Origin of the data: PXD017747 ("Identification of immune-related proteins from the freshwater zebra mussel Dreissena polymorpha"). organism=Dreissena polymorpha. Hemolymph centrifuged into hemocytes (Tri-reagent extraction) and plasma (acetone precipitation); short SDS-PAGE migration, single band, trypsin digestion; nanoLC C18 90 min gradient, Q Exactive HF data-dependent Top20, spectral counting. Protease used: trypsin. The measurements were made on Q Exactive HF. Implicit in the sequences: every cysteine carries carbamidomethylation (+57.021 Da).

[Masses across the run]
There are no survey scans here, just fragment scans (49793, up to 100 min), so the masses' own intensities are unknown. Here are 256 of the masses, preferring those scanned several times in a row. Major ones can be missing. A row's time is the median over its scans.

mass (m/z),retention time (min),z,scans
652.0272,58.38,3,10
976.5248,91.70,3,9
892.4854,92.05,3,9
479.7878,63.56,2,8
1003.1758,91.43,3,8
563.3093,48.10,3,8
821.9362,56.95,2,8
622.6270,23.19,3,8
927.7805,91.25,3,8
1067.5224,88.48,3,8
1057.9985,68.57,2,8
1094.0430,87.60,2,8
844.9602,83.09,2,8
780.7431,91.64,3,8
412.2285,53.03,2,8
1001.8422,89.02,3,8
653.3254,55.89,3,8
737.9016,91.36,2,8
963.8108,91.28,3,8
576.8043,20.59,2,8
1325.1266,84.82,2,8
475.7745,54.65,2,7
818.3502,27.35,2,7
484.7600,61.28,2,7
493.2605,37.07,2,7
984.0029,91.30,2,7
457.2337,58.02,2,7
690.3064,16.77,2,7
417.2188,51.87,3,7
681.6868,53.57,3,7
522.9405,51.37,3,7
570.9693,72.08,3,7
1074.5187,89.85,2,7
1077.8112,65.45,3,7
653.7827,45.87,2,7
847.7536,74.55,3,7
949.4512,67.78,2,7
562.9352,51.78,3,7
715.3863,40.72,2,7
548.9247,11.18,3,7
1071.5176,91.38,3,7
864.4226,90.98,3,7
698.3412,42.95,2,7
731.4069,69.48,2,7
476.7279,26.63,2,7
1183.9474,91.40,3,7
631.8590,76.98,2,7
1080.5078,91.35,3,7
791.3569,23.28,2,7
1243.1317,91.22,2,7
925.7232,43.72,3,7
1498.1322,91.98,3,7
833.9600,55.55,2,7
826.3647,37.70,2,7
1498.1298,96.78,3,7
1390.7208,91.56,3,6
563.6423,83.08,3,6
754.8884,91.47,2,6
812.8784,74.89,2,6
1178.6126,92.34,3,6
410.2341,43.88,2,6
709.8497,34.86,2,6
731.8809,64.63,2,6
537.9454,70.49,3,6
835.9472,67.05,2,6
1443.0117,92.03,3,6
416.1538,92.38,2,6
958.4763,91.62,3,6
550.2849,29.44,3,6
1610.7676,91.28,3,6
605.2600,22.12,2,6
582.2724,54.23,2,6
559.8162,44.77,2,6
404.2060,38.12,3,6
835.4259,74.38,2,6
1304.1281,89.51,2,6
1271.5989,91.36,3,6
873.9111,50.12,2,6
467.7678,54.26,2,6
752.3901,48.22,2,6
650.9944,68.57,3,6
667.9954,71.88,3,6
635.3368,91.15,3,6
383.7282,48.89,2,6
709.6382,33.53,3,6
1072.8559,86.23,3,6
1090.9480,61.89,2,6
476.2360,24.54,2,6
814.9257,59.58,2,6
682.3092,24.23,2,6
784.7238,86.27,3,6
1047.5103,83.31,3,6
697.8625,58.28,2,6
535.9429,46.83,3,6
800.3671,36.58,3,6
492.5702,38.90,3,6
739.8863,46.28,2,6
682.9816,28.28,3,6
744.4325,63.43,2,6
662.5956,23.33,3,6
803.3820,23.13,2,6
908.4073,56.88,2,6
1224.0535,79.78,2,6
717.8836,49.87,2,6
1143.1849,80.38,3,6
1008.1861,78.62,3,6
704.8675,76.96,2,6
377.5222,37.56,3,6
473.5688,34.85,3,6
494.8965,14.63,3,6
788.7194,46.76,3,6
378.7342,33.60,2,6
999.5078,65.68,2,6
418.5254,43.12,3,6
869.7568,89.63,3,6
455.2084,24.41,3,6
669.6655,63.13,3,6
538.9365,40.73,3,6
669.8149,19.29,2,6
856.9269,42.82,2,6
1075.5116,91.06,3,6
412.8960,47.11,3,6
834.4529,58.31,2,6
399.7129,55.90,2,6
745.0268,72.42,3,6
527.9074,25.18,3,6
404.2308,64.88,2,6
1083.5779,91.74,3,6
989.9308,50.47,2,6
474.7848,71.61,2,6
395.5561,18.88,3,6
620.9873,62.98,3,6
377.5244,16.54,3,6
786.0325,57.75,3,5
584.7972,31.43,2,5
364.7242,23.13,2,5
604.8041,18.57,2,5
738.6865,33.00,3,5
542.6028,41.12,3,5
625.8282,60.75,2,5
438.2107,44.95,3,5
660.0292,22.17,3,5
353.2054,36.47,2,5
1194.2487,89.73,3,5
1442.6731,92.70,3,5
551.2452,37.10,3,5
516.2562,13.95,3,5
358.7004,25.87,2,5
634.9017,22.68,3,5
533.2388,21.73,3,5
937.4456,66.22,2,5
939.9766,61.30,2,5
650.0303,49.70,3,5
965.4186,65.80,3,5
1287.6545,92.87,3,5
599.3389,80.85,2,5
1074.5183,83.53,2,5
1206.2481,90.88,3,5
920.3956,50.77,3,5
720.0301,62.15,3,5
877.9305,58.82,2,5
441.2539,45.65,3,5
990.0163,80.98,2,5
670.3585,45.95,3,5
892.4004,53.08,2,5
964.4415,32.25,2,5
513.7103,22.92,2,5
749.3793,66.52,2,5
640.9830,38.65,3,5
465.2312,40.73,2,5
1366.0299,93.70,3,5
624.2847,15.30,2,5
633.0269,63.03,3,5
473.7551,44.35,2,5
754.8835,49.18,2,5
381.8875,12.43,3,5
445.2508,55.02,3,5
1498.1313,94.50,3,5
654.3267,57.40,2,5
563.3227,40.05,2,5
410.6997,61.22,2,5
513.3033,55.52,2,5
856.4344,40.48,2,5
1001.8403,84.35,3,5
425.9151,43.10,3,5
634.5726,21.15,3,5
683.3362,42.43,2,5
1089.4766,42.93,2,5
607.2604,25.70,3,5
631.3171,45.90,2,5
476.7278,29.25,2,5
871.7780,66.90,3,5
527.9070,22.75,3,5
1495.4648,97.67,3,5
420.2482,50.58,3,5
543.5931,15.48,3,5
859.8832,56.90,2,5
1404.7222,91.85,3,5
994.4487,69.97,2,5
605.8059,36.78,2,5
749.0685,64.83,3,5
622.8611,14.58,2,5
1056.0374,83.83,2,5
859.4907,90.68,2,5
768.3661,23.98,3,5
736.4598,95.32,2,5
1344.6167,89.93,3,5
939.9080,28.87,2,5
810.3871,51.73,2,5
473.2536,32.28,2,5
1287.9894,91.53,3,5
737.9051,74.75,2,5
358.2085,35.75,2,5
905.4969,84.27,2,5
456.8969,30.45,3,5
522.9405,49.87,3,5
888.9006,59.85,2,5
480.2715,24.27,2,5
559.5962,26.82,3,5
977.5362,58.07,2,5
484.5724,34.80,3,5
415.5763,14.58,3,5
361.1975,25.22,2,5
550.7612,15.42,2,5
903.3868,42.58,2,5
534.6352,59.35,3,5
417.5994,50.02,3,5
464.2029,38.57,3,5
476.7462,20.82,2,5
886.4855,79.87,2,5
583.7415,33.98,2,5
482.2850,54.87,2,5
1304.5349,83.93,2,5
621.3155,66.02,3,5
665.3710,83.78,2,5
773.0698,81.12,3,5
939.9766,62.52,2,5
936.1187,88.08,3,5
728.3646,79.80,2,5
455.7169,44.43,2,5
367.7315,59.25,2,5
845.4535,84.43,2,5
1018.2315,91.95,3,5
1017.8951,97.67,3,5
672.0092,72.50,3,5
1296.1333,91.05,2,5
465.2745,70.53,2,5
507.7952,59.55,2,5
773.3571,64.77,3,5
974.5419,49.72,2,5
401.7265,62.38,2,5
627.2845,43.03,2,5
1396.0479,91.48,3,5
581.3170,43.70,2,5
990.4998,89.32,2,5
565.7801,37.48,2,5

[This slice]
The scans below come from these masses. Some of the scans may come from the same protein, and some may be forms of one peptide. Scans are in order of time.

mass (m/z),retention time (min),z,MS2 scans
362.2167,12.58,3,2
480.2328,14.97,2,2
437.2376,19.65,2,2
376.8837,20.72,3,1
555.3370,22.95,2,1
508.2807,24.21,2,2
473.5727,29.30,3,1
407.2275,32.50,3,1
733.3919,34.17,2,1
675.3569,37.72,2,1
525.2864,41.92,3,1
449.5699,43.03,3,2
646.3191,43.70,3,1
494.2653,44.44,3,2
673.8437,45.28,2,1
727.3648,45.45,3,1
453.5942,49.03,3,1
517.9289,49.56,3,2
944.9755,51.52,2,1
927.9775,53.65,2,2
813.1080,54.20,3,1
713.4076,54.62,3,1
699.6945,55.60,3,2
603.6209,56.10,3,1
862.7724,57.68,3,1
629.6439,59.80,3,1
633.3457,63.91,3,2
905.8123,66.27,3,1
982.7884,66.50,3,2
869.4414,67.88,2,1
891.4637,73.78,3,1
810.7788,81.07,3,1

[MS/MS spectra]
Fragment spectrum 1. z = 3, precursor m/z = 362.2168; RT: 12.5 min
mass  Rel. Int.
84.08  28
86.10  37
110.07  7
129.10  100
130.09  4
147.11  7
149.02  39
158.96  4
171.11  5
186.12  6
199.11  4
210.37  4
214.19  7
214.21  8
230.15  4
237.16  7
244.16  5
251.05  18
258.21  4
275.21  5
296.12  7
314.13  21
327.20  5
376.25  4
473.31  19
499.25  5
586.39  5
What each peak is: {"imm(K-NH3)": 84.08, "imm(L/I)": 86.10, "y1-H2O": 129.10, "y1-NH3": 130.09, "y1": 147.11, "b2": 186.12, "y4++": 237.16, "y2": 275.21, "internal PTD-H2O": 296.12, "internal PTD": 314.13, "internal KPT": 327.20, "y3": 376.25, "y4": 473.31, "b5": 499.25, "y5": 586.39}
Peptide: GKPTDLPTKK (prob. 98%)
Source protein: Uncharacterized protein (DPMN_118122, A0A9D4JN80)

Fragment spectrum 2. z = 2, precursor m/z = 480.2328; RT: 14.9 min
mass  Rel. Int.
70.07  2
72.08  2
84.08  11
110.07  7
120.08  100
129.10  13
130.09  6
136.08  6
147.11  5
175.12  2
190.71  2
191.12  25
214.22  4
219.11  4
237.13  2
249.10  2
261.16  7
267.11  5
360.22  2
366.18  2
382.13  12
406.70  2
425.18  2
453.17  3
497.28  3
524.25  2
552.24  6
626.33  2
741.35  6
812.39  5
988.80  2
What each peak is: {"imm(V)": 72.08, "imm(K-NH3)": 84.08, "imm(H)": 110.07, "imm(F)": 120.08, "y1-H2O": 129.10, "y1-NH3": 130.09, "y1": 147.11, "a2": 191.12, "b2": 219.11, "internal HV": 237.13, "internal EH-H2O": 249.10, "y2": 261.16, "internal EH": 267.11, "y3": 360.22, "internal EHV": 366.18, "internal DEH": 382.13, "y7++": 406.70, "internal ADEH": 453.17, "y4": 497.28, "y5": 626.33, "y6": 741.35, "y7": 812.39}
Peptide: FADEHVNK (prob. 99%)
Source protein: Uncharacterized protein (DPMN_118122, A0A9D4JN80)

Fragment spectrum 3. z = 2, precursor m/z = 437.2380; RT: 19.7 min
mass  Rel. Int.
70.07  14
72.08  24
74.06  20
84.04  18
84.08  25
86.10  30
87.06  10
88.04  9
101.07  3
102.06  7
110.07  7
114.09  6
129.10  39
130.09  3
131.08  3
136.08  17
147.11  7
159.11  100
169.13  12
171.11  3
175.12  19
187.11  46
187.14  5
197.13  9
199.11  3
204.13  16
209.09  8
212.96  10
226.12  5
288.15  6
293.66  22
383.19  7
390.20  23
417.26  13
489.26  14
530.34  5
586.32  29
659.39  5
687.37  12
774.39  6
What each peak is: {"imm(P)": 70.07, "imm(V)": 72.08, "imm(T)": 74.06, "imm(E-H2O)": 84.04, "imm(K-NH3)": 84.08, "imm(E)": 102.06, "y1-H2O": 129.10, "y1-NH3": 130.09, "y1": 147.11, "a2": 159.11, "internal PV-CO": 169.13, "internal TP-CO": 171.11, "b2": 187.11, "internal PV": 197.13, "internal TP": 199.11, "y2": 204.13, "b3": 288.15, "y6++": 293.66, "internal PVGE": 383.19, "y4": 390.20, "y5": 489.26, "y6": 586.32, "y7": 687.37}
Peptide: SVTPVGEGK (prob. 99%)
Source protein: Uncharacterized protein (DPMN_118122, A0A9D4JN80)

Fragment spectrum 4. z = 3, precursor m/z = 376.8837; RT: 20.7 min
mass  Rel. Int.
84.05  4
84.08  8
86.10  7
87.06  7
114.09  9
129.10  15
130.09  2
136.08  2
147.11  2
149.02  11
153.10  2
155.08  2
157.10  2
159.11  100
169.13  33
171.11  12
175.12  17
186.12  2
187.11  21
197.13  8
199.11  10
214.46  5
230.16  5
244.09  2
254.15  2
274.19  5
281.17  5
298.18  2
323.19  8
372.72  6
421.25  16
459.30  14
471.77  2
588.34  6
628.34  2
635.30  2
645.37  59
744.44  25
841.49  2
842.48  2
Relative to scan 3, the neutral mass is about 255.17 Da heavier. Recurring here: that scan's b2. Moved by the same mass, divided by the ion's charge: scan 3's y2 to 459.30 (y4 here), y4 to 645.37 (y6 here), y5 to 744.44 (y7 here), y6 to 841.49 (y8 here), y6++ to 421.25 (y8++ here).
What each peak is: {"imm(E-H2O)": 84.05, "imm(K-NH3)": 84.08, "internal VG-CO": 129.10, "internal VG": 157.10, "a2": 159.11, "internal PV-CO": 169.13, "internal TP-CO": 171.11, "y1": 175.12, "internal GK": 186.12, "b2": 187.11, "internal PV": 197.13, "internal TP": 199.11, "y4++": 230.16, "internal GEG": 244.09, "internal PVG": 254.15, "y2": 274.19, "y8+++": 281.17, "internal VTP": 298.18, "y6++": 323.19, "y7++": 372.72, "y8++": 421.25, "y4": 459.30, "y9++": 471.77, "y5": 588.34, "y6-NH3": 628.34, "y6": 645.37, "y7": 744.44, "y8": 841.49}
Peptide: SVTPVGEGKVR (prob. 99%)
Source protein: Uncharacterized protein (DPMN_118122, A0A9D4JN80)

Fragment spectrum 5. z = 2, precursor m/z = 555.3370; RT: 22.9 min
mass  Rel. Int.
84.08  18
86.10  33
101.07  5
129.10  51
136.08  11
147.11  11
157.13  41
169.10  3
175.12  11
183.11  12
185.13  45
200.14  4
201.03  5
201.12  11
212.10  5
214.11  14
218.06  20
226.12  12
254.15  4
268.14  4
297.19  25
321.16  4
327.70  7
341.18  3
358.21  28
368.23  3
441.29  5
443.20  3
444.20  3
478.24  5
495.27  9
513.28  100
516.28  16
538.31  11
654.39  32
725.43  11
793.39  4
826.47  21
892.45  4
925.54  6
What each peak is: {"imm(K-NH3)": 84.08, "imm(L/I)": 86.10, "y1-H2O": 129.10, "y1": 147.11, "a2": 157.13, "b2": 185.13, "internal PAK": 297.19, "y6++": 327.70, "y3-NH3": 341.18, "y3": 358.21, "internal APAK": 368.23, "y6": 654.39, "y7": 725.43, "y8": 826.47, "y9": 925.54}
Peptide: ALVTAPAKPNK (prob. 99%)
Source protein: Uncharacterized protein (DPMN_118122, A0A9D4JN80)

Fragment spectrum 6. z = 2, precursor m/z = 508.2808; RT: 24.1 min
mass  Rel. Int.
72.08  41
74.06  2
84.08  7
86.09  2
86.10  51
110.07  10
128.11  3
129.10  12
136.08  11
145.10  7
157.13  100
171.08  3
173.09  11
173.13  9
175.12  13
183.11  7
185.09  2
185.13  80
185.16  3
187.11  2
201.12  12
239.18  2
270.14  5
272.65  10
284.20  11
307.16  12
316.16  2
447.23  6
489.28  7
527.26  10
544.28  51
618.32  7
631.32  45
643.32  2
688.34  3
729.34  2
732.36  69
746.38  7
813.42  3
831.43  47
What each peak is: {"imm(V)": 72.08, "imm(T)": 74.06, "imm(L/I)": 86.10, "a2": 157.13, "internal VT-CO": 173.13, "y1": 175.12, "internal VT-H2O": 183.11, "internal SP": 185.09, "b2": 185.13, "internal VT": 201.12, "y5++": 272.65, "b3": 284.20, "y6-H2O++": 307.16, "y6++": 316.16, "y4": 447.23, "y5-NH3": 527.26, "y5": 544.28, "y6": 631.32, "y7": 732.36, "y8-H2O": 813.42, "y8": 831.43}
Peptide: AIVTSPSGQR (prob. 99%)
Source protein: Uncharacterized protein (DPMN_118122, A0A9D4JN80)

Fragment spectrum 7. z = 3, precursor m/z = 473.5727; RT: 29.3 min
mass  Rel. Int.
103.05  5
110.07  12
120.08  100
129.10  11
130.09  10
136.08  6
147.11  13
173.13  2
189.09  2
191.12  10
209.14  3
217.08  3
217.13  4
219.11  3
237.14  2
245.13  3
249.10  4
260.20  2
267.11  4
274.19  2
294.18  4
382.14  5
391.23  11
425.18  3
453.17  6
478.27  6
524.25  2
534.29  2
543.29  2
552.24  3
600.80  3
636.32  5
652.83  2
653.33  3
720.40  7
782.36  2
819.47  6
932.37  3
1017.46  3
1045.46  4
Relative to scan 2, the neutral mass is about 459.25 Da heavier. The peaks in common include that scan's b2 and y1. Moved by the same mass, divided by the ion's charge: that scan's y2 to 720.40 (y6 here), y3 to 819.47 (y7 here), y7++ to 636.32 (y11++ here).
What each peak is: {"imm(H)": 110.07, "imm(F)": 120.08, "y1-H2O": 129.10, "y1-NH3": 130.09, "y1": 147.11, "a2": 191.12, "internal HV-CO": 209.14, "internal PF-CO": 217.13, "b2": 219.11, "internal HV": 237.14, "internal PF": 245.13, "internal EH-H2O": 249.10, "internal EH": 267.11, "y2": 294.18, "internal DEH": 382.14, "y3": 391.23, "internal ADEH": 453.17, "y4": 478.27, "y9-H2O++": 534.29, "y9++": 543.29, "y10++": 600.80, "y11++": 636.32, "y6": 720.40, "y7": 819.47}
Peptide: FADEHVNKSPFK (prob. 99%)
Source protein: Uncharacterized protein (DPMN_118122, A0A9D4JN80)

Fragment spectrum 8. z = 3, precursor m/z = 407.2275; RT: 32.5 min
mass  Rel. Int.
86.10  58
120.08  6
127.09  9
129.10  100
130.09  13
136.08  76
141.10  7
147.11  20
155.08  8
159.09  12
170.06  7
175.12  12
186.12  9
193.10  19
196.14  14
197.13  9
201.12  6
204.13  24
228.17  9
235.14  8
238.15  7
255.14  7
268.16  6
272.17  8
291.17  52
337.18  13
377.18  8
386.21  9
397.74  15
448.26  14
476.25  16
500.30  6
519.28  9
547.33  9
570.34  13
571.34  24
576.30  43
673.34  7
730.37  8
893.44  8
What each peak is: {"imm(L/I)": 86.10, "internal GP-CO": 127.09, "y1-H2O": 129.10, "y1-NH3": 130.09, "imm(Y)": 136.08, "y1": 147.11, "internal GP": 155.08, "y2-H2O": 186.12, "y2": 204.13, "b2": 228.17, "internal PGL": 268.16, "y3": 291.17, "y7++": 337.18, "internal KVYG": 448.26, "y5": 519.28, "b5": 547.33, "y6": 576.30, "y8": 730.37, "y9": 893.44}
Peptide: VKVYGPGLDSGK (prob. 99%)
Source protein: Uncharacterized protein (DPMN_118122, A0A9D4JN80)

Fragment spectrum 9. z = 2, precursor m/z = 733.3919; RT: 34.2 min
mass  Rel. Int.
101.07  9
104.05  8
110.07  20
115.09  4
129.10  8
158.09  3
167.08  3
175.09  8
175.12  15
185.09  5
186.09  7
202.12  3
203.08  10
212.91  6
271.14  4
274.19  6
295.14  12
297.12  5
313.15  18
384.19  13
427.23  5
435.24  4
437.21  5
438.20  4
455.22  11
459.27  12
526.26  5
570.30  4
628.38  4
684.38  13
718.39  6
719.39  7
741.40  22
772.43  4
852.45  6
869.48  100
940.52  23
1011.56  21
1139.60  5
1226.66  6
What each peak is: {"imm(Q)": 101.07, "a2": 115.09, "y1-NH3": 158.09, "internal PS-H2O": 167.08, "y1": 175.12, "internal PS": 185.09, "internal QAA": 271.14, "y2": 274.19, "internal PSQ-H2O": 295.14, "internal PSQ": 313.15, "internal APSQ": 384.19, "a5": 427.23, "y9++": 435.24, "b5-H2O": 437.21, "b5-NH3": 438.20, "b5": 455.22, "b6": 526.26, "y6": 628.38, "y8": 772.43, "y9-NH3": 852.45, "y9": 869.48, "y10": 940.52, "y11": 1011.56, "y12": 1139.60, "y13": 1226.66}
Peptide: AAPSQAAPGSGPVTVR (prob. 99%)
Source protein: Uncharacterized protein (DPMN_118122, A0A9D4JN80)

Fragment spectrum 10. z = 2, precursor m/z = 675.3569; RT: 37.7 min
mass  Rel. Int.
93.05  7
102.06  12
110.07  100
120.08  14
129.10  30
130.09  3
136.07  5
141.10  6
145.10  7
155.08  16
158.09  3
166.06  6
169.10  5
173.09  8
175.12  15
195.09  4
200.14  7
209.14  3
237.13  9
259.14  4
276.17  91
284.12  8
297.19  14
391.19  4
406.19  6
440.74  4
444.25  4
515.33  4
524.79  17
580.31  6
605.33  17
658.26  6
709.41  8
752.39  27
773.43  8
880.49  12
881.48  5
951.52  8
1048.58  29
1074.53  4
What each peak is: {"imm(E)": 102.06, "imm(F)": 120.08, "internal PA-CO": 141.10, "a2": 145.10, "b2-H2O": 155.08, "y1-NH3": 158.09, "internal PA": 169.10, "b2": 173.09, "y1": 175.12, "internal AK": 200.14, "y2-NH3": 259.14, "y2": 276.17, "b3-H2O": 284.12, "internal PAK": 297.19, "y3": 391.19, "y9++": 524.79, "b6-H2O": 580.31, "y5": 605.33, "y6": 752.39, "y7": 880.49, "y8": 951.52, "y9": 1048.58}
Peptide: ATEPAKFTIDTR (prob. 99%)
Source protein: Uncharacterized protein (DPMN_118122, A0A9D4JN80)

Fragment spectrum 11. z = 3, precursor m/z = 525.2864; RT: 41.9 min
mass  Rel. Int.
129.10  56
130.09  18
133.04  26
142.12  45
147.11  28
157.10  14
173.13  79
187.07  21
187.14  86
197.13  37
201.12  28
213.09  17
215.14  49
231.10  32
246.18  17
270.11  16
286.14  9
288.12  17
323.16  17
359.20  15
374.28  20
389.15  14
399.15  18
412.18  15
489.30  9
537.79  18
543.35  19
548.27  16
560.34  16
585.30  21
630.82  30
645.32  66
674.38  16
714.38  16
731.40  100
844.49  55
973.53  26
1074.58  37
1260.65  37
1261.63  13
What each peak is: {"y1-H2O": 129.10, "y1-NH3": 130.09, "y1": 147.11, "internal VG": 157.10, "internal TV-CO": 173.13, "internal GE": 187.07, "a2": 187.14, "b2-H2O": 197.13, "internal TV": 201.12, "internal ET-H2O": 213.09, "b2": 215.14, "internal ET": 231.10, "y2": 246.18, "internal GET-H2O": 270.11, "internal VGE": 286.14, "internal GET": 288.12, "y3": 374.28, "y4": 489.30, "y10++": 537.79, "y5": 560.34, "y12++": 630.82, "y6": 674.38, "b14++": 714.38, "y7": 731.40, "y8": 844.49, "y9": 973.53, "y10": 1074.58, "y12": 1260.65}
Peptide: ITVGETELGNADKVK (prob. 99%)
Source protein: Uncharacterized protein (DPMN_118122, A0A9D4JN80)

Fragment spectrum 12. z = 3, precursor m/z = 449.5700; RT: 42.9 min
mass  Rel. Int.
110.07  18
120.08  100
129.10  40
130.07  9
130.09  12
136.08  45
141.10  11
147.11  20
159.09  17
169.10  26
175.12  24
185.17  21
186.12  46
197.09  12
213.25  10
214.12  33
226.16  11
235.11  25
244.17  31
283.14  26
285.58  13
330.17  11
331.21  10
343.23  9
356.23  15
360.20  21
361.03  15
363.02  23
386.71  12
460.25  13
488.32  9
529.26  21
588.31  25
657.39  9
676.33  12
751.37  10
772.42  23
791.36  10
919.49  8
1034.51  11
What each peak is: {"imm(F)": 120.08, "y1-H2O": 129.10, "y1-NH3": 130.09, "y1": 147.11, "a2": 186.12, "b2-NH3": 197.09, "b2": 214.12, "y2-H2O": 226.16, "y2": 244.17, "y3": 343.23, "y7++": 386.71, "y8++": 460.25, "y6": 657.39, "y7": 772.42, "y8": 919.49, "y9": 1034.51}
Peptide: VNVDFN(deam)GKEVPK (prob. 99%)
Source protein: Uncharacterized protein (DPMN_118122, A0A9D4JN80)

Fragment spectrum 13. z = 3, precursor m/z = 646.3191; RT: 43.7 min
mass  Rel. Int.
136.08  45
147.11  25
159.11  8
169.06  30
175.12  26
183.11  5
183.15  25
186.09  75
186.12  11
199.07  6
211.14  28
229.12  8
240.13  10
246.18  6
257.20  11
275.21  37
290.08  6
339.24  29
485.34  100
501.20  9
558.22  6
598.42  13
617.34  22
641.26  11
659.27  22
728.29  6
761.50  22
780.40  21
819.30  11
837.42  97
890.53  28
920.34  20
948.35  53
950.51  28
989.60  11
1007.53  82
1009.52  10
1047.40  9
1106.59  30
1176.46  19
What each peak is: {"imm(Y)": 136.08, "y1": 147.11, "internal IP-CO": 183.15, "internal IP": 211.14, "internal EV": 229.12, "y2-H2O": 257.20, "y2": 275.21, "internal CE": 290.08, "internal PIK": 339.24, "y4": 485.34, "b4": 501.20, "b5": 558.22, "y5": 598.42, "b6-H2O": 641.26, "b6": 659.27, "y6": 761.50, "b7": 819.30, "y7": 890.53, "b8": 948.35, "y8": 989.60, "b9": 1047.40, "b10": 1176.46}
Peptide: DNRDGTCEVEYIPIKK (prob. 99%)
Source protein: Uncharacterized protein (DPMN_118122, A0A9D4JN80)

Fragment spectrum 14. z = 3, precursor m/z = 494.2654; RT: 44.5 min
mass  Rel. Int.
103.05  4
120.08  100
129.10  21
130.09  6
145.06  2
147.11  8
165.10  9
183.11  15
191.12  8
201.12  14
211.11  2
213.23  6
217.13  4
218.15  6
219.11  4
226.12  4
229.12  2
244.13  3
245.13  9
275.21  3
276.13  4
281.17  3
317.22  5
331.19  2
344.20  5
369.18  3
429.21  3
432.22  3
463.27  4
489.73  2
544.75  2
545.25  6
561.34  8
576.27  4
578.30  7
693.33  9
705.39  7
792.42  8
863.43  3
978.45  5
What each peak is: {"imm(F)": 120.08, "y1-H2O": 129.10, "y1-NH3": 130.09, "internal SG": 145.06, "y1": 147.11, "a2": 191.12, "y2-NH3": 201.12, "internal PF-CO": 217.13, "y2": 218.15, "b2": 219.11, "internal DK": 244.13, "internal PF": 245.13, "y5++": 281.17, "y3": 317.22, "y7-H2O++": 344.20, "internal ADKN": 429.21, "y5": 561.34, "b5": 576.27, "y7": 705.39, "y8": 792.42}
Peptide: FADKNISGSPFVAK (prob. 99%)
Source protein: Uncharacterized protein (DPMN_118122, A0A9D4JN80)

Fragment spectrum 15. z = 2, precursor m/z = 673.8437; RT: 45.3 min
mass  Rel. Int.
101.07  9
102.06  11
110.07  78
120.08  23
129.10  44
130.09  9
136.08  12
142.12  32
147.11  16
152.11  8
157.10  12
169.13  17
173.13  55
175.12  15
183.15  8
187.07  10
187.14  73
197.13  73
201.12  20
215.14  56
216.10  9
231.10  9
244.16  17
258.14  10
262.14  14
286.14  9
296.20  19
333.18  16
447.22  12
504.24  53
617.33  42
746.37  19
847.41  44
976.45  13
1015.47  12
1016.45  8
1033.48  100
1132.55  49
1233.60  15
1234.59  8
Relative to scan 11, this peptide measures about 227.16 Da lighter. Shared peaks include scan 11's b2 and y1. Moved by the same mass: that scan's y4 to 262.14 (y2 here), y5 to 333.18 (y3 here), y6 to 447.22 (y4 here), y7 to 504.24 (y5 here), y8 to 617.33 (y6 here).
What each peak is: {"imm(E)": 102.06, "y1-H2O": 129.10, "y1-NH3": 130.09, "y1": 147.11, "internal VG": 157.10, "internal TV-CO": 173.13, "internal GE": 187.07, "a2": 187.14, "b2-H2O": 197.13, "internal TV": 201.12, "b2": 215.14, "internal ET": 231.10, "internal TVG": 258.14, "y2": 262.14, "internal VGE": 286.14, "b3-H2O": 296.20, "y3": 333.18, "y4": 447.22, "y5": 504.24, "y6": 617.33, "y7": 746.37, "y8": 847.41, "y9": 976.45, "y10-H2O": 1015.47, "y10-NH3": 1016.45, "y10": 1033.48, "y11": 1132.55, "y12": 1233.60}
Peptide: ITVGETELGNADK (prob. 99%)
Source protein: Uncharacterized protein (DPMN_118122, A0A9D4JN80)

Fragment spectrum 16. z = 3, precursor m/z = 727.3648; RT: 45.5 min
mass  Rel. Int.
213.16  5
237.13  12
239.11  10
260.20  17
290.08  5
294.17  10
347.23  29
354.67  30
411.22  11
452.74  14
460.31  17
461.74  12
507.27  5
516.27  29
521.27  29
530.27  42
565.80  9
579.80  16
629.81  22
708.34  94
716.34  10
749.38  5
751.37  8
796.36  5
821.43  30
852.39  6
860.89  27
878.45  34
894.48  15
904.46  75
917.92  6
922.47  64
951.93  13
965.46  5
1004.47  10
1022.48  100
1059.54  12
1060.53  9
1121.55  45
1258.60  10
What each peak is: {"internal HV": 237.13, "b4-NH3++": 239.11, "y2": 260.20, "internal EC": 290.08, "b2": 294.17, "y3": 347.23, "b6++": 354.67, "b7++": 411.22, "b8-H2O++": 452.74, "y4": 460.31, "b8++": 461.74, "b9-H2O++": 521.27, "b9++": 530.27, "b10++": 579.80, "y11++": 629.81, "b6": 708.34, "b13++": 716.34, "y6": 749.38, "b14++": 796.36, "b7": 821.43, "b15-NH3++": 852.39, "b15++": 860.89, "a8": 894.48, "b8-H2O": 904.46, "b8": 922.47, "b17-H2O++": 951.93, "y8": 965.46, "y9-H2O": 1004.47, "y9": 1022.48, "b9": 1059.54, "y10": 1121.55, "y11": 1258.60}
Peptide: HREAVDITHVGSECELSLK (prob. 99%)
Source protein: Uncharacterized protein (DPMN_118122, A0A9D4JN80)

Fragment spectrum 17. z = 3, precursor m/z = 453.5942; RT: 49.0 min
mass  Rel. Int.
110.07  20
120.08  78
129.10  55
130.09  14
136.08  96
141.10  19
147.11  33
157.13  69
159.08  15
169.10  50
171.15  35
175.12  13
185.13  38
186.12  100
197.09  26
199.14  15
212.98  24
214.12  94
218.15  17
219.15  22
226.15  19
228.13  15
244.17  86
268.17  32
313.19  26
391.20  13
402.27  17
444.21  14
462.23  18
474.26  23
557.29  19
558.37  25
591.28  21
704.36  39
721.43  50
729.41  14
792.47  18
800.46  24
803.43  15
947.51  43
What each peak is: {"imm(F)": 120.08, "y1-H2O": 129.10, "y1-NH3": 130.09, "y1": 147.11, "internal VV-CO": 171.15, "a2": 186.12, "b2-NH3": 197.09, "internal VV": 199.14, "b2": 214.12, "y2-H2O": 226.15, "y2": 244.17, "b3": 313.19, "internal ADKE": 444.21, "internal FADK": 462.23, "y8++": 474.26, "y6": 729.41, "y8": 947.51}
Peptide: VNVVFADKEIPK (prob. 99%)
Source protein: Uncharacterized protein (DPMN_118122, A0A9D4JN80)

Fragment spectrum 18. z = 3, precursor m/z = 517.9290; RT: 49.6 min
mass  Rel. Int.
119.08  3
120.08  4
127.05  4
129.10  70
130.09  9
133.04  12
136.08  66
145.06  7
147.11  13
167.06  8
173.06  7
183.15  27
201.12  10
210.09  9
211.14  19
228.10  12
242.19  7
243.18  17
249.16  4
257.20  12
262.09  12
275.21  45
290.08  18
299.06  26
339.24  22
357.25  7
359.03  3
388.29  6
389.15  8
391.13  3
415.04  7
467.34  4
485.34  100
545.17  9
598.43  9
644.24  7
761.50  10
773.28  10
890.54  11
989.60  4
Against scan 13, this peptide measures about 385.17 Da lighter. The peaks in common include that scan's y1, y2, y4, y5, y6, y7 and y8. Moved by the same mass: scan 13's b5 to 173.06 (b2 here).
What each peak is: {"y1-H2O": 129.10, "y1-NH3": 130.09, "imm(C(cam))": 133.04, "imm(Y)": 136.08, "a2": 145.06, "y1": 147.11, "b2": 173.06, "internal IP-CO": 183.15, "internal IP": 211.14, "internal IK": 242.19, "y4++": 243.18, "y2-H2O": 257.20, "internal TC": 262.09, "y2": 275.21, "internal CE": 290.08, "internal PIK": 339.24, "y3": 388.29, "internal CEV": 389.15, "internal TCE": 391.13, "y4-H2O": 467.34, "y4": 485.34, "b5-H2O": 545.17, "y5": 598.43, "b6-H2O": 644.24, "y6": 761.50, "b7-H2O": 773.28, "y7": 890.54, "y8": 989.60}
Peptide: DGTCEVEYIPIKK (prob. 99%)
Source protein: Uncharacterized protein (DPMN_118122, A0A9D4JN80)

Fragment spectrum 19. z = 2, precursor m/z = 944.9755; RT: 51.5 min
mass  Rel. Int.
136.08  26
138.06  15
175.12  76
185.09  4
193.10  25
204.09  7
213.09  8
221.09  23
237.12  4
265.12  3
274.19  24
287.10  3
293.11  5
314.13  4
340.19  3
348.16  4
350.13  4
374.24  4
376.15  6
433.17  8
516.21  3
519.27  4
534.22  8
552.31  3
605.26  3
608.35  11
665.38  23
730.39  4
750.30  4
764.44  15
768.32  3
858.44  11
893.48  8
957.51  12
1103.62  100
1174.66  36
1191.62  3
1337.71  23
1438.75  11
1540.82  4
What each peak is: {"imm(Y)": 136.08, "a2": 193.10, "b2": 221.09, "internal TY-CO": 237.12, "internal TY": 265.12, "internal YE": 293.11, "internal PLE": 340.19, "b3": 350.13, "y3": 374.24, "b4-H2O": 433.17, "b5-H2O": 534.22, "y10++": 552.31, "y5": 608.35, "y6": 665.38, "y7": 764.44, "b7-H2O": 768.32, "y8": 893.48, "y10": 1103.62, "y11": 1174.66, "y12": 1337.71, "y13": 1438.75}
Peptide: GYETTYAPLEVGPHQVK (prob. 99%)
Source protein: Uncharacterized protein (DPMN_118122, A0A9D4JN80)

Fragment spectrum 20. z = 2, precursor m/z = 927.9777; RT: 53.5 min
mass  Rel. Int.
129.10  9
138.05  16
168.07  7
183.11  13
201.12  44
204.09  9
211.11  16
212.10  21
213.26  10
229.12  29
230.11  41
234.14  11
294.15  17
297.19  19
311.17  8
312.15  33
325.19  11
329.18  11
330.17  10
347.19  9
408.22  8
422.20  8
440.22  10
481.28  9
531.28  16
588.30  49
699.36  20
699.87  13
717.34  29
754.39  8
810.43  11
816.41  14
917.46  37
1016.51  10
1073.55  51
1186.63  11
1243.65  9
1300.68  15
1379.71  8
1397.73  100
What each peak is: {"y1-H2O": 129.10, "a2": 201.12, "b2-H2O": 211.11, "internal PGG": 212.10, "b2": 229.12, "internal TQ": 230.11, "y2": 234.14, "internal VTQ-H2O": 311.17, "b3-H2O": 312.15, "internal PGGI": 325.19, "internal VTQ": 329.18, "b3": 330.17, "b4-H2O": 440.22, "internal PGGIGV": 481.28, "y5": 531.28, "y6": 588.30, "y15++": 699.36, "y7": 717.34, "y16-H2O++": 754.39, "y8": 816.41, "y9": 917.46, "y11": 1073.55, "y12": 1186.63, "y13": 1243.65, "y14": 1300.68, "y15-H2O": 1379.71, "y15": 1397.73}
Peptide: EVTQPGGIGVTVEGPAESK (prob. 99%)
Source protein: Uncharacterized protein (DPMN_118122, A0A9D4JN80)

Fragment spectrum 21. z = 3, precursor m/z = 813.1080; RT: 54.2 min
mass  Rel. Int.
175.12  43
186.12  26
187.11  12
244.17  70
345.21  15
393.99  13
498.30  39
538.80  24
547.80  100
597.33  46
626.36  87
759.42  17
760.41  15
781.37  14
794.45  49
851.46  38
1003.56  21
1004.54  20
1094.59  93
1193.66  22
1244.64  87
What each peak is: {"internal GK": 186.12, "internal SV": 187.11, "y2": 244.17, "y3": 345.21, "b4": 498.30, "b10-H2O++": 538.80, "b10++": 547.80, "b11++": 597.33, "b5": 626.36, "y7": 759.42, "b7": 794.45, "b8": 851.46, "y9": 1003.56, "b10": 1094.59, "b11": 1193.66, "y12": 1244.64}
Peptide: IRVEQPAGKDVPGSPFSVEVTPK (prob. 90%)
Source protein: Uncharacterized protein (DPMN_118122, A0A9D4JN80)

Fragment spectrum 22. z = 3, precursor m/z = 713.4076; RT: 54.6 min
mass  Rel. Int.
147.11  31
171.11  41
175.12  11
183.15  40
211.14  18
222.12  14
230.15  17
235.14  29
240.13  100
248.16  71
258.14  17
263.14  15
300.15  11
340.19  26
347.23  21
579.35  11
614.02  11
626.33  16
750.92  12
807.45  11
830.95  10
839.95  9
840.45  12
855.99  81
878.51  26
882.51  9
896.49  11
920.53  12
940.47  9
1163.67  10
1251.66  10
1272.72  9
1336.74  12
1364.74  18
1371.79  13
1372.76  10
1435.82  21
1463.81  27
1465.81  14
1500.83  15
What each peak is: {"y1": 147.11, "b2": 171.11, "internal PI-CO": 183.15, "internal PI": 211.14, "y2-H2O": 230.15, "internal EK-H2O": 240.13, "y2": 248.16, "internal EK": 258.14, "b3": 300.15, "internal PIE": 340.19, "y3": 347.23, "y10++": 579.35, "y13++": 750.92, "b15-H2O++": 830.95, "b15++": 839.95, "b15++ isotope": 840.45, "y15++": 855.99, "b16++": 896.49, "y11": 1272.72, "y12": 1371.79, "y13": 1500.83}
Peptide: GLEKPIEVDETRPITIVTK (prob. 99%)
Source protein: Uncharacterized protein (DPMN_118122, A0A9D4JN80)

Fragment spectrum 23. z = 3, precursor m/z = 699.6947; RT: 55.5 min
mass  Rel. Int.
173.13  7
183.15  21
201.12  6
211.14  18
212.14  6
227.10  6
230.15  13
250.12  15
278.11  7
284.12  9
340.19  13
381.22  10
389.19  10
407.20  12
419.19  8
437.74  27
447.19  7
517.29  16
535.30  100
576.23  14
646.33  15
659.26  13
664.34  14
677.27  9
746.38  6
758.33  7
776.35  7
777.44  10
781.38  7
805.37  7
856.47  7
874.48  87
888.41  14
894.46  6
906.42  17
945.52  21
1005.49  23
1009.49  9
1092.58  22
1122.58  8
What each peak is: {"internal TV-CO": 173.13, "internal PL-CO": 183.15, "internal TV": 201.12, "internal PL": 211.14, "b2-H2O": 212.14, "internal PE": 227.10, "b2": 230.15, "internal PEG": 284.12, "internal PLE": 340.19, "y3": 381.22, "internal PGPH": 389.19, "y8++": 437.74, "internal PEGY": 447.19, "y5": 535.30, "internal PEGYE": 576.23, "y6-H2O": 646.33, "y6": 664.34, "b7": 805.37, "y8-H2O": 856.47, "y8": 874.48, "b8-H2O": 888.41, "b8": 906.42, "y9": 945.52, "b9": 1005.49, "y10": 1092.58}
Peptide: TKPEGYETVFAPLEPGPHK (prob. 99%)
Source protein: Uncharacterized protein (DPMN_118122, A0A9D4JN80)

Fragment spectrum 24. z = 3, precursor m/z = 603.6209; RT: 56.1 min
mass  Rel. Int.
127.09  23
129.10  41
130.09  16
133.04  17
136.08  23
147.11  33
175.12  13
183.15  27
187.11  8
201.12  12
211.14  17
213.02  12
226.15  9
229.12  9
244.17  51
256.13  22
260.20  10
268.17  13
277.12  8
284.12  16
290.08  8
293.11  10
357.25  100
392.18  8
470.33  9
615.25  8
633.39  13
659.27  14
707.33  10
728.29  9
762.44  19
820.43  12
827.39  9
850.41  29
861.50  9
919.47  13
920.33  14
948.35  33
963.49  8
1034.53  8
Relative to scan 13, this peptide measures about 128.09 Da lighter. The peaks in common include scan 13's b8 and y1. Shifted by that mass: scan 13's y4 to 357.25 (y3 here), y5 to 470.33 (y4 here), y6 to 633.39 (y5 here), y7 to 762.44 (y6 here), y8 to 861.50 (y7 here).
What each peak is: {"y1-H2O": 129.10, "y1-NH3": 130.09, "imm(C(cam))": 133.04, "imm(Y)": 136.08, "y1": 147.11, "y2": 260.20, "y3": 357.25, "internal VEY": 392.18, "y4": 470.33, "y5": 633.39, "y6": 762.44, "y7": 861.50, "b8": 948.35}
Peptide: DNRDGTCEVEYIPIK (prob. 99%)
Source protein: Uncharacterized protein (DPMN_118122, A0A9D4JN80)

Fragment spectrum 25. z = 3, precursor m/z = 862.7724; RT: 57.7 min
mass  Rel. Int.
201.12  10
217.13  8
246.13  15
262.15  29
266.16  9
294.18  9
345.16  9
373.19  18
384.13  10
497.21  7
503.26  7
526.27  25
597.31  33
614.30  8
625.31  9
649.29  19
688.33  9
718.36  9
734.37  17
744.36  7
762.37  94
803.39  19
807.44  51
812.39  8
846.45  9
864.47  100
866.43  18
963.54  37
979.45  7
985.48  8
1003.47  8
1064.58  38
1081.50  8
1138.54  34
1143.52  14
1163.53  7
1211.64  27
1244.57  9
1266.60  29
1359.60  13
What each peak is: {"internal TV": 201.12, "b2": 266.16, "internal PFQ": 373.19, "internal DMH": 384.13, "y6": 526.27, "y7": 597.31, "b5": 649.29, "b12++": 688.33, "a6": 734.37, "b6-H2O": 744.36, "b6": 762.37, "b14-H2O++": 803.39, "y9": 807.44, "b14++": 812.39, "y10": 864.47, "y11": 963.54, "b9": 1003.47, "y12": 1064.58, "y13": 1211.64}
Peptide: HKDMHIPGSPFQFTVGPIAGGGAHK (prob. 90%)
Source protein: Uncharacterized protein (DPMN_118122, A0A9D4JN80)

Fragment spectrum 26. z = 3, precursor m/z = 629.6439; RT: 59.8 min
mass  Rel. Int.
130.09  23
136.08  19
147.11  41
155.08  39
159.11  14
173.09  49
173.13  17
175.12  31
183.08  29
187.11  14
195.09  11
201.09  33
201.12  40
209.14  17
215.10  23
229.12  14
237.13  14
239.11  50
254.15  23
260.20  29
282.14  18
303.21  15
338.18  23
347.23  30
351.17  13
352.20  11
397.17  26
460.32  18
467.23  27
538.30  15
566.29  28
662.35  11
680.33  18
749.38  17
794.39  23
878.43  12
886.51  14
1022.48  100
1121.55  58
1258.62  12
Compared with scan 16, this peptide measures about 293.16 Da lighter. Recurring here: that scan's y2, y3, y4, y6, y9, y10 and y11.
What each peak is: {"y1-NH3": 130.09, "y1": 147.11, "a2": 173.09, "internal LS-CO": 173.13, "b2-H2O": 183.08, "internal VD-CO": 187.11, "b2": 201.09, "internal LS": 201.12, "internal HV-CO": 209.14, "internal VD": 215.10, "internal DI": 229.12, "internal HV": 237.13, "internal TH": 239.11, "y2": 260.20, "b3-H2O": 282.14, "internal THV": 338.18, "y3": 347.23, "internal ITH": 352.20, "b4-H2O": 397.17, "y4": 460.32, "internal DITH": 467.23, "y12++": 680.33, "y6": 749.38, "y14++": 794.39, "y7": 878.43, "y9": 1022.48, "y10": 1121.55, "y11": 1258.62}
Peptide: EAVDITHVGSECELSLK (prob. 99%)
Source protein: Uncharacterized protein (DPMN_118122, A0A9D4JN80)

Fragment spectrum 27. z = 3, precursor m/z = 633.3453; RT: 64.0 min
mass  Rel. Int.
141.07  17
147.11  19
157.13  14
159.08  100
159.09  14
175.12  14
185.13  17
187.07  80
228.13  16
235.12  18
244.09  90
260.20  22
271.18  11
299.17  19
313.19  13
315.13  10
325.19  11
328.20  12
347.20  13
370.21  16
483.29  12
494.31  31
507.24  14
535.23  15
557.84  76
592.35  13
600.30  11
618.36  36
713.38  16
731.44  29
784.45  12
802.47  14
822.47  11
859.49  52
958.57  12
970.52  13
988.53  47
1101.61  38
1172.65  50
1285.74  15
What each peak is: {"y1": 147.11, "internal LA-CO": 157.13, "a2": 159.08, "internal LA": 185.13, "b2": 187.07, "internal GGL": 228.13, "b3": 244.09, "y2": 260.20, "internal AGGL": 299.17, "internal PSK": 313.19, "b4": 315.13, "internal GPSK": 370.21, "y7-H2O": 784.45, "y7": 802.47, "y8": 859.49, "y9-H2O": 970.52, "y9": 988.53, "y10": 1101.61, "y11": 1172.65, "y12": 1285.74}
Peptide: DAGAGGLALAIEGPSKTEIK (prob. 99%)
Source protein: Uncharacterized protein (DPMN_118122, A0A9D4JN80)

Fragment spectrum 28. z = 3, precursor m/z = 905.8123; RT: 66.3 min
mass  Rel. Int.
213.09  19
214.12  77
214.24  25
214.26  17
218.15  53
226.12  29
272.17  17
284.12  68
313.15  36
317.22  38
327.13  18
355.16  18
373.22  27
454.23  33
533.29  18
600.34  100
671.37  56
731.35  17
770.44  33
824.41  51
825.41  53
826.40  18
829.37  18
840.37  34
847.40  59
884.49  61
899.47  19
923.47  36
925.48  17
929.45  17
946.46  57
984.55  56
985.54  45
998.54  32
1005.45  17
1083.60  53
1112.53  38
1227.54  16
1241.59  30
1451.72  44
What each peak is: {"b2": 214.12, "y2": 218.15, "internal PQ": 226.12, "internal PAD": 284.12, "internal PQS": 313.15, "y3": 317.22, "internal APAD": 355.16, "internal PFK": 373.22, "internal EVPQ": 454.23, "y6": 600.34, "y7": 671.37, "y8": 770.44, "b7-H2O": 829.37, "b7": 847.40, "y17++": 884.49, "parent-NH3+++": 899.47, "b8-NH3": 929.45, "b8": 946.46, "y10": 984.55, "y19++": 998.54, "y11": 1083.60, "b11-NH3": 1241.59}
Peptide: VNFDNKEVPQSPFKVDVVAPADVAK isolated at M+2 (prob. 90%)
Source protein: Uncharacterized protein (DPMN_118122, A0A9D4JN80)

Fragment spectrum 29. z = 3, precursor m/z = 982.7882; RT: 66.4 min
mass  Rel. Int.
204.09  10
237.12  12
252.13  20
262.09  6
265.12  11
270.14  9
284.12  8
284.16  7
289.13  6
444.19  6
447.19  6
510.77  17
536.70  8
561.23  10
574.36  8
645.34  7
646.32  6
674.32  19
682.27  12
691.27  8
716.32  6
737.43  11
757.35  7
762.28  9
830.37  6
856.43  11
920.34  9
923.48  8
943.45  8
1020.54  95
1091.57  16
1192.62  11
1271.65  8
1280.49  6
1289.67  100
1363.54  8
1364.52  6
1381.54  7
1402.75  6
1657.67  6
What each peak is: {"internal TY-CO": 237.12, "internal PTA-H2O": 252.13, "internal TC": 262.09, "internal TY": 265.12, "internal PTA": 270.14, "internal PGE": 284.12, "b2": 289.13, "internal PGEY": 447.19, "y9++": 510.77, "internal PGEYN": 561.23, "y5": 574.36, "y12++": 645.34, "b12-H2O++": 682.27, "b12++": 691.27, "y6": 737.43, "b6": 762.28, "b8": 920.34, "y8": 923.48, "y9": 1020.54, "y10": 1091.57, "y11": 1192.62, "y12-H2O": 1271.65, "b11": 1280.49, "y12": 1289.67, "b12-H2O": 1363.54, "b12-NH3": 1364.52, "b12": 1381.54, "y13": 1402.75, "b14": 1657.67}
Peptide: CKDNEDGTCTVTYLPTAPGEYNITVK (prob. 99%)
Source protein: Uncharacterized protein (DPMN_118122, A0A9D4JN80)

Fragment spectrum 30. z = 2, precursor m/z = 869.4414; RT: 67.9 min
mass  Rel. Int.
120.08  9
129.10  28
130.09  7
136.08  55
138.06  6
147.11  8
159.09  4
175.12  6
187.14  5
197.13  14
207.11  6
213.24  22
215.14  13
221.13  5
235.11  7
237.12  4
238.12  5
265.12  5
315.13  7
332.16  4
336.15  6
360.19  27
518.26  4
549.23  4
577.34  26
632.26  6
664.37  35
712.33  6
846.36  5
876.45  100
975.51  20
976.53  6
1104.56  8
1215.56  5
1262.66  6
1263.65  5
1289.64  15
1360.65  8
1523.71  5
What each peak is: {"imm(F)": 120.08, "y1-H2O": 129.10, "y1-NH3": 130.09, "imm(Y)": 136.08, "y1": 147.11, "a2": 187.14, "b2-H2O": 197.13, "internal YA-CO": 207.11, "b2": 215.14, "internal YA": 235.11, "internal TY-CO": 237.12, "internal TY": 265.12, "internal GQE": 315.13, "internal SPF": 332.16, "internal TYA": 336.15, "b3-H2O": 360.19, "y5": 577.34, "y6": 664.37, "y8": 876.45, "y9": 975.51, "y10": 1104.56, "y12": 1289.64}
Peptide: ITYAGQEVPDSPFSVK (prob. 99%)
Source protein: Uncharacterized protein (DPMN_118122, A0A9D4JN80)

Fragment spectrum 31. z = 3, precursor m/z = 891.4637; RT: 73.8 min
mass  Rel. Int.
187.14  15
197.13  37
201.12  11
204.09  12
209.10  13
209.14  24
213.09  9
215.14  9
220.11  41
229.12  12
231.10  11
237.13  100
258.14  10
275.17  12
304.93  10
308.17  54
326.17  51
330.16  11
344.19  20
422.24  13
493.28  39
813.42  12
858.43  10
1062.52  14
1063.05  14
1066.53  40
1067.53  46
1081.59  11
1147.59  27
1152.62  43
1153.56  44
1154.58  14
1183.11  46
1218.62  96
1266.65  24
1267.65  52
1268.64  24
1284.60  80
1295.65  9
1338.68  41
What each peak is: {"internal EV-CO": 201.12, "internal HA": 209.10, "a2": 209.14, "internal EV": 229.12, "b2": 237.13, "b3": 308.17, "y6": 813.42, "y23+++": 858.43, "y18++": 1062.52, "y20++": 1147.59, "y9": 1153.56, "y21++": 1183.11, "y22++": 1218.62, "y10": 1284.60}
Peptide: VHAAGLGLIRGEVDMPNEFNIYTR (prob. 90%)
Source protein: Uncharacterized protein (DPMN_118122, A0A9D4JN80)

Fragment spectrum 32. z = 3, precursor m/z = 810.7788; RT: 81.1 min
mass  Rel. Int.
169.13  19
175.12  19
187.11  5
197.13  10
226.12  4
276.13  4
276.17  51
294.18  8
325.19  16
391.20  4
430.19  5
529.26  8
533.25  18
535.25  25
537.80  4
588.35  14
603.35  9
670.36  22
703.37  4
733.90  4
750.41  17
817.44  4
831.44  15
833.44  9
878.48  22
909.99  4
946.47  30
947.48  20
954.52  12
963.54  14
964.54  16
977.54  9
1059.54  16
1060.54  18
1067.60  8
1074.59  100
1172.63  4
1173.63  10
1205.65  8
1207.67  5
What each peak is: {"internal PV-CO": 169.13, "y1": 175.12, "b2": 187.11, "internal PV": 197.13, "b3-H2O": 226.12, "internal QF": 276.13, "y2": 276.17, "internal PVQ": 325.19, "y3": 391.20, "b6": 529.26, "y9++": 537.80, "y5": 603.35, "b14-NH3++": 670.36, "y6": 750.41, "y7": 878.48, "b10": 954.52, "y8": 977.54, "b11": 1067.60, "y9": 1074.59, "y10": 1205.65, "b13-H2O": 1207.67}
Peptide: VSGDGIKPTVLASMPVQFVIDTR (prob. 90%)
Source protein: Uncharacterized protein (DPMN_118122, A0A9D4JN80)

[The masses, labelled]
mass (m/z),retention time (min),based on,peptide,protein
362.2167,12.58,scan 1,GKPTDLPTKK,Uncharacterized protein (A0A9D4JN80)
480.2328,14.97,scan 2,FADEHVNK,Uncharacterized protein (A0A9D4JN80)
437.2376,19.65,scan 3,SVTPVGEGK,Uncharacterized protein (A0A9D4JN80)
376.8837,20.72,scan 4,SVTPVGEGKVR,Uncharacterized protein (A0A9D4JN80)
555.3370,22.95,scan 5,ALVTAPAKPNK,Uncharacterized protein (A0A9D4JN80)
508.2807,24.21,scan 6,AIVTSPSGQR,Uncharacterized protein (A0A9D4JN80)
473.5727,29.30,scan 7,FADEHVNKSPFK,Uncharacterized protein (A0A9D4JN80)
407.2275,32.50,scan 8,VKVYGPGLDSGK,Uncharacterized protein (A0A9D4JN80)
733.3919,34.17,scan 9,AAPSQAAPGSGPVTVR,Uncharacterized protein (A0A9D4JN80)
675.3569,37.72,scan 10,ATEPAKFTIDTR,Uncharacterized protein (A0A9D4JN80)
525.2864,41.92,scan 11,ITVGETELGNADKVK,Uncharacterized protein (A0A9D4JN80)
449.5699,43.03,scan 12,VNVDFN(deam)GKEVPK,Uncharacterized protein (A0A9D4JN80)
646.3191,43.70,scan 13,DNRDGTCEVEYIPIKK,Uncharacterized protein (A0A9D4JN80)
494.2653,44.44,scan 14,FADKNISGSPFVAK,Uncharacterized protein (A0A9D4JN80)
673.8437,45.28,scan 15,ITVGETELGNADK,Uncharacterized protein (A0A9D4JN80)
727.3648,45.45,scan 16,HREAVDITHVGSECELSLK,Uncharacterized protein (A0A9D4JN80)
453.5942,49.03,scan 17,VNVVFADKEIPK,Uncharacterized protein (A0A9D4JN80)
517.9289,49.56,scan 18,DGTCEVEYIPIKK,Uncharacterized protein (A0A9D4JN80)
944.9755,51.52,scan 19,GYETTYAPLEVGPHQVK,Uncharacterized protein (A0A9D4JN80)
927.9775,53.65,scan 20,EVTQPGGIGVTVEGPAESK,Uncharacterized protein (A0A9D4JN80)
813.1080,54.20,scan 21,IRVEQPAGKDVPGSPFSVEVTPK,Uncharacterized protein (A0A9D4JN80)
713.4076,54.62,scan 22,GLEKPIEVDETRPITIVTK,Uncharacterized protein (A0A9D4JN80)
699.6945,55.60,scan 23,TKPEGYETVFAPLEPGPHK,Uncharacterized protein (A0A9D4JN80)
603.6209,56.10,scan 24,DNRDGTCEVEYIPIK,Uncharacterized protein (A0A9D4JN80)
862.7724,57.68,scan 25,HKDMHIPGSPFQFTVGPIAGGGAHK,Uncharacterized protein (A0A9D4JN80)
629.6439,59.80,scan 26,EAVDITHVGSECELSLK,Uncharacterized protein (A0A9D4JN80)
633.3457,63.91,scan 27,DAGAGGLALAIEGPSKTEIK,Uncharacterized protein (A0A9D4JN80)
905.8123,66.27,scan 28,VNFDNKEVPQSPFKVDVVAPADVAK isolated at M+2,Uncharacterized protein (A0A9D4JN80)
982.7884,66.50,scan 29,CKDNEDGTCTVTYLPTAPGEYNITVK,Uncharacterized protein (A0A9D4JN80)
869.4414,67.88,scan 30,ITYAGQEVPDSPFSVK,Uncharacterized protein (A0A9D4JN80)
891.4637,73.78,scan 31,VHAAGLGLIRGEVDMPNEFNIYTR,Uncharacterized protein (A0A9D4JN80)
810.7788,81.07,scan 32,VSGDGIKPTVLASMPVQFVIDTR,Uncharacterized protein (A0A9D4JN80)

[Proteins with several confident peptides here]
- Scans 1, 2, 3, 4, 5, 6, 7, 8, 9, 10, 11, 12, 13, 14, 15, 16, 17, 18, 19, 20, 21, 22, 23, 24, 25, 26, 27, 28, 29, 30, 31 and 32: 32 peptides of Uncharacterized protein (DPMN_118122, A0A9D4JN80). These scans cover residues 1048-1063, 1224-1239, 1360-1370, 1493-1509, 1603-1625, 1671-1680, 1701-1725, 1730-1748, 2060-2078, 2174-2185, 2269-2280, 2392-2434, 2513-2533, 2633-2648, 2779-2801, 3087-3146, 3230-3244, 3313-3324, 3342-3360 and 3411-3459 of its 3838 residues.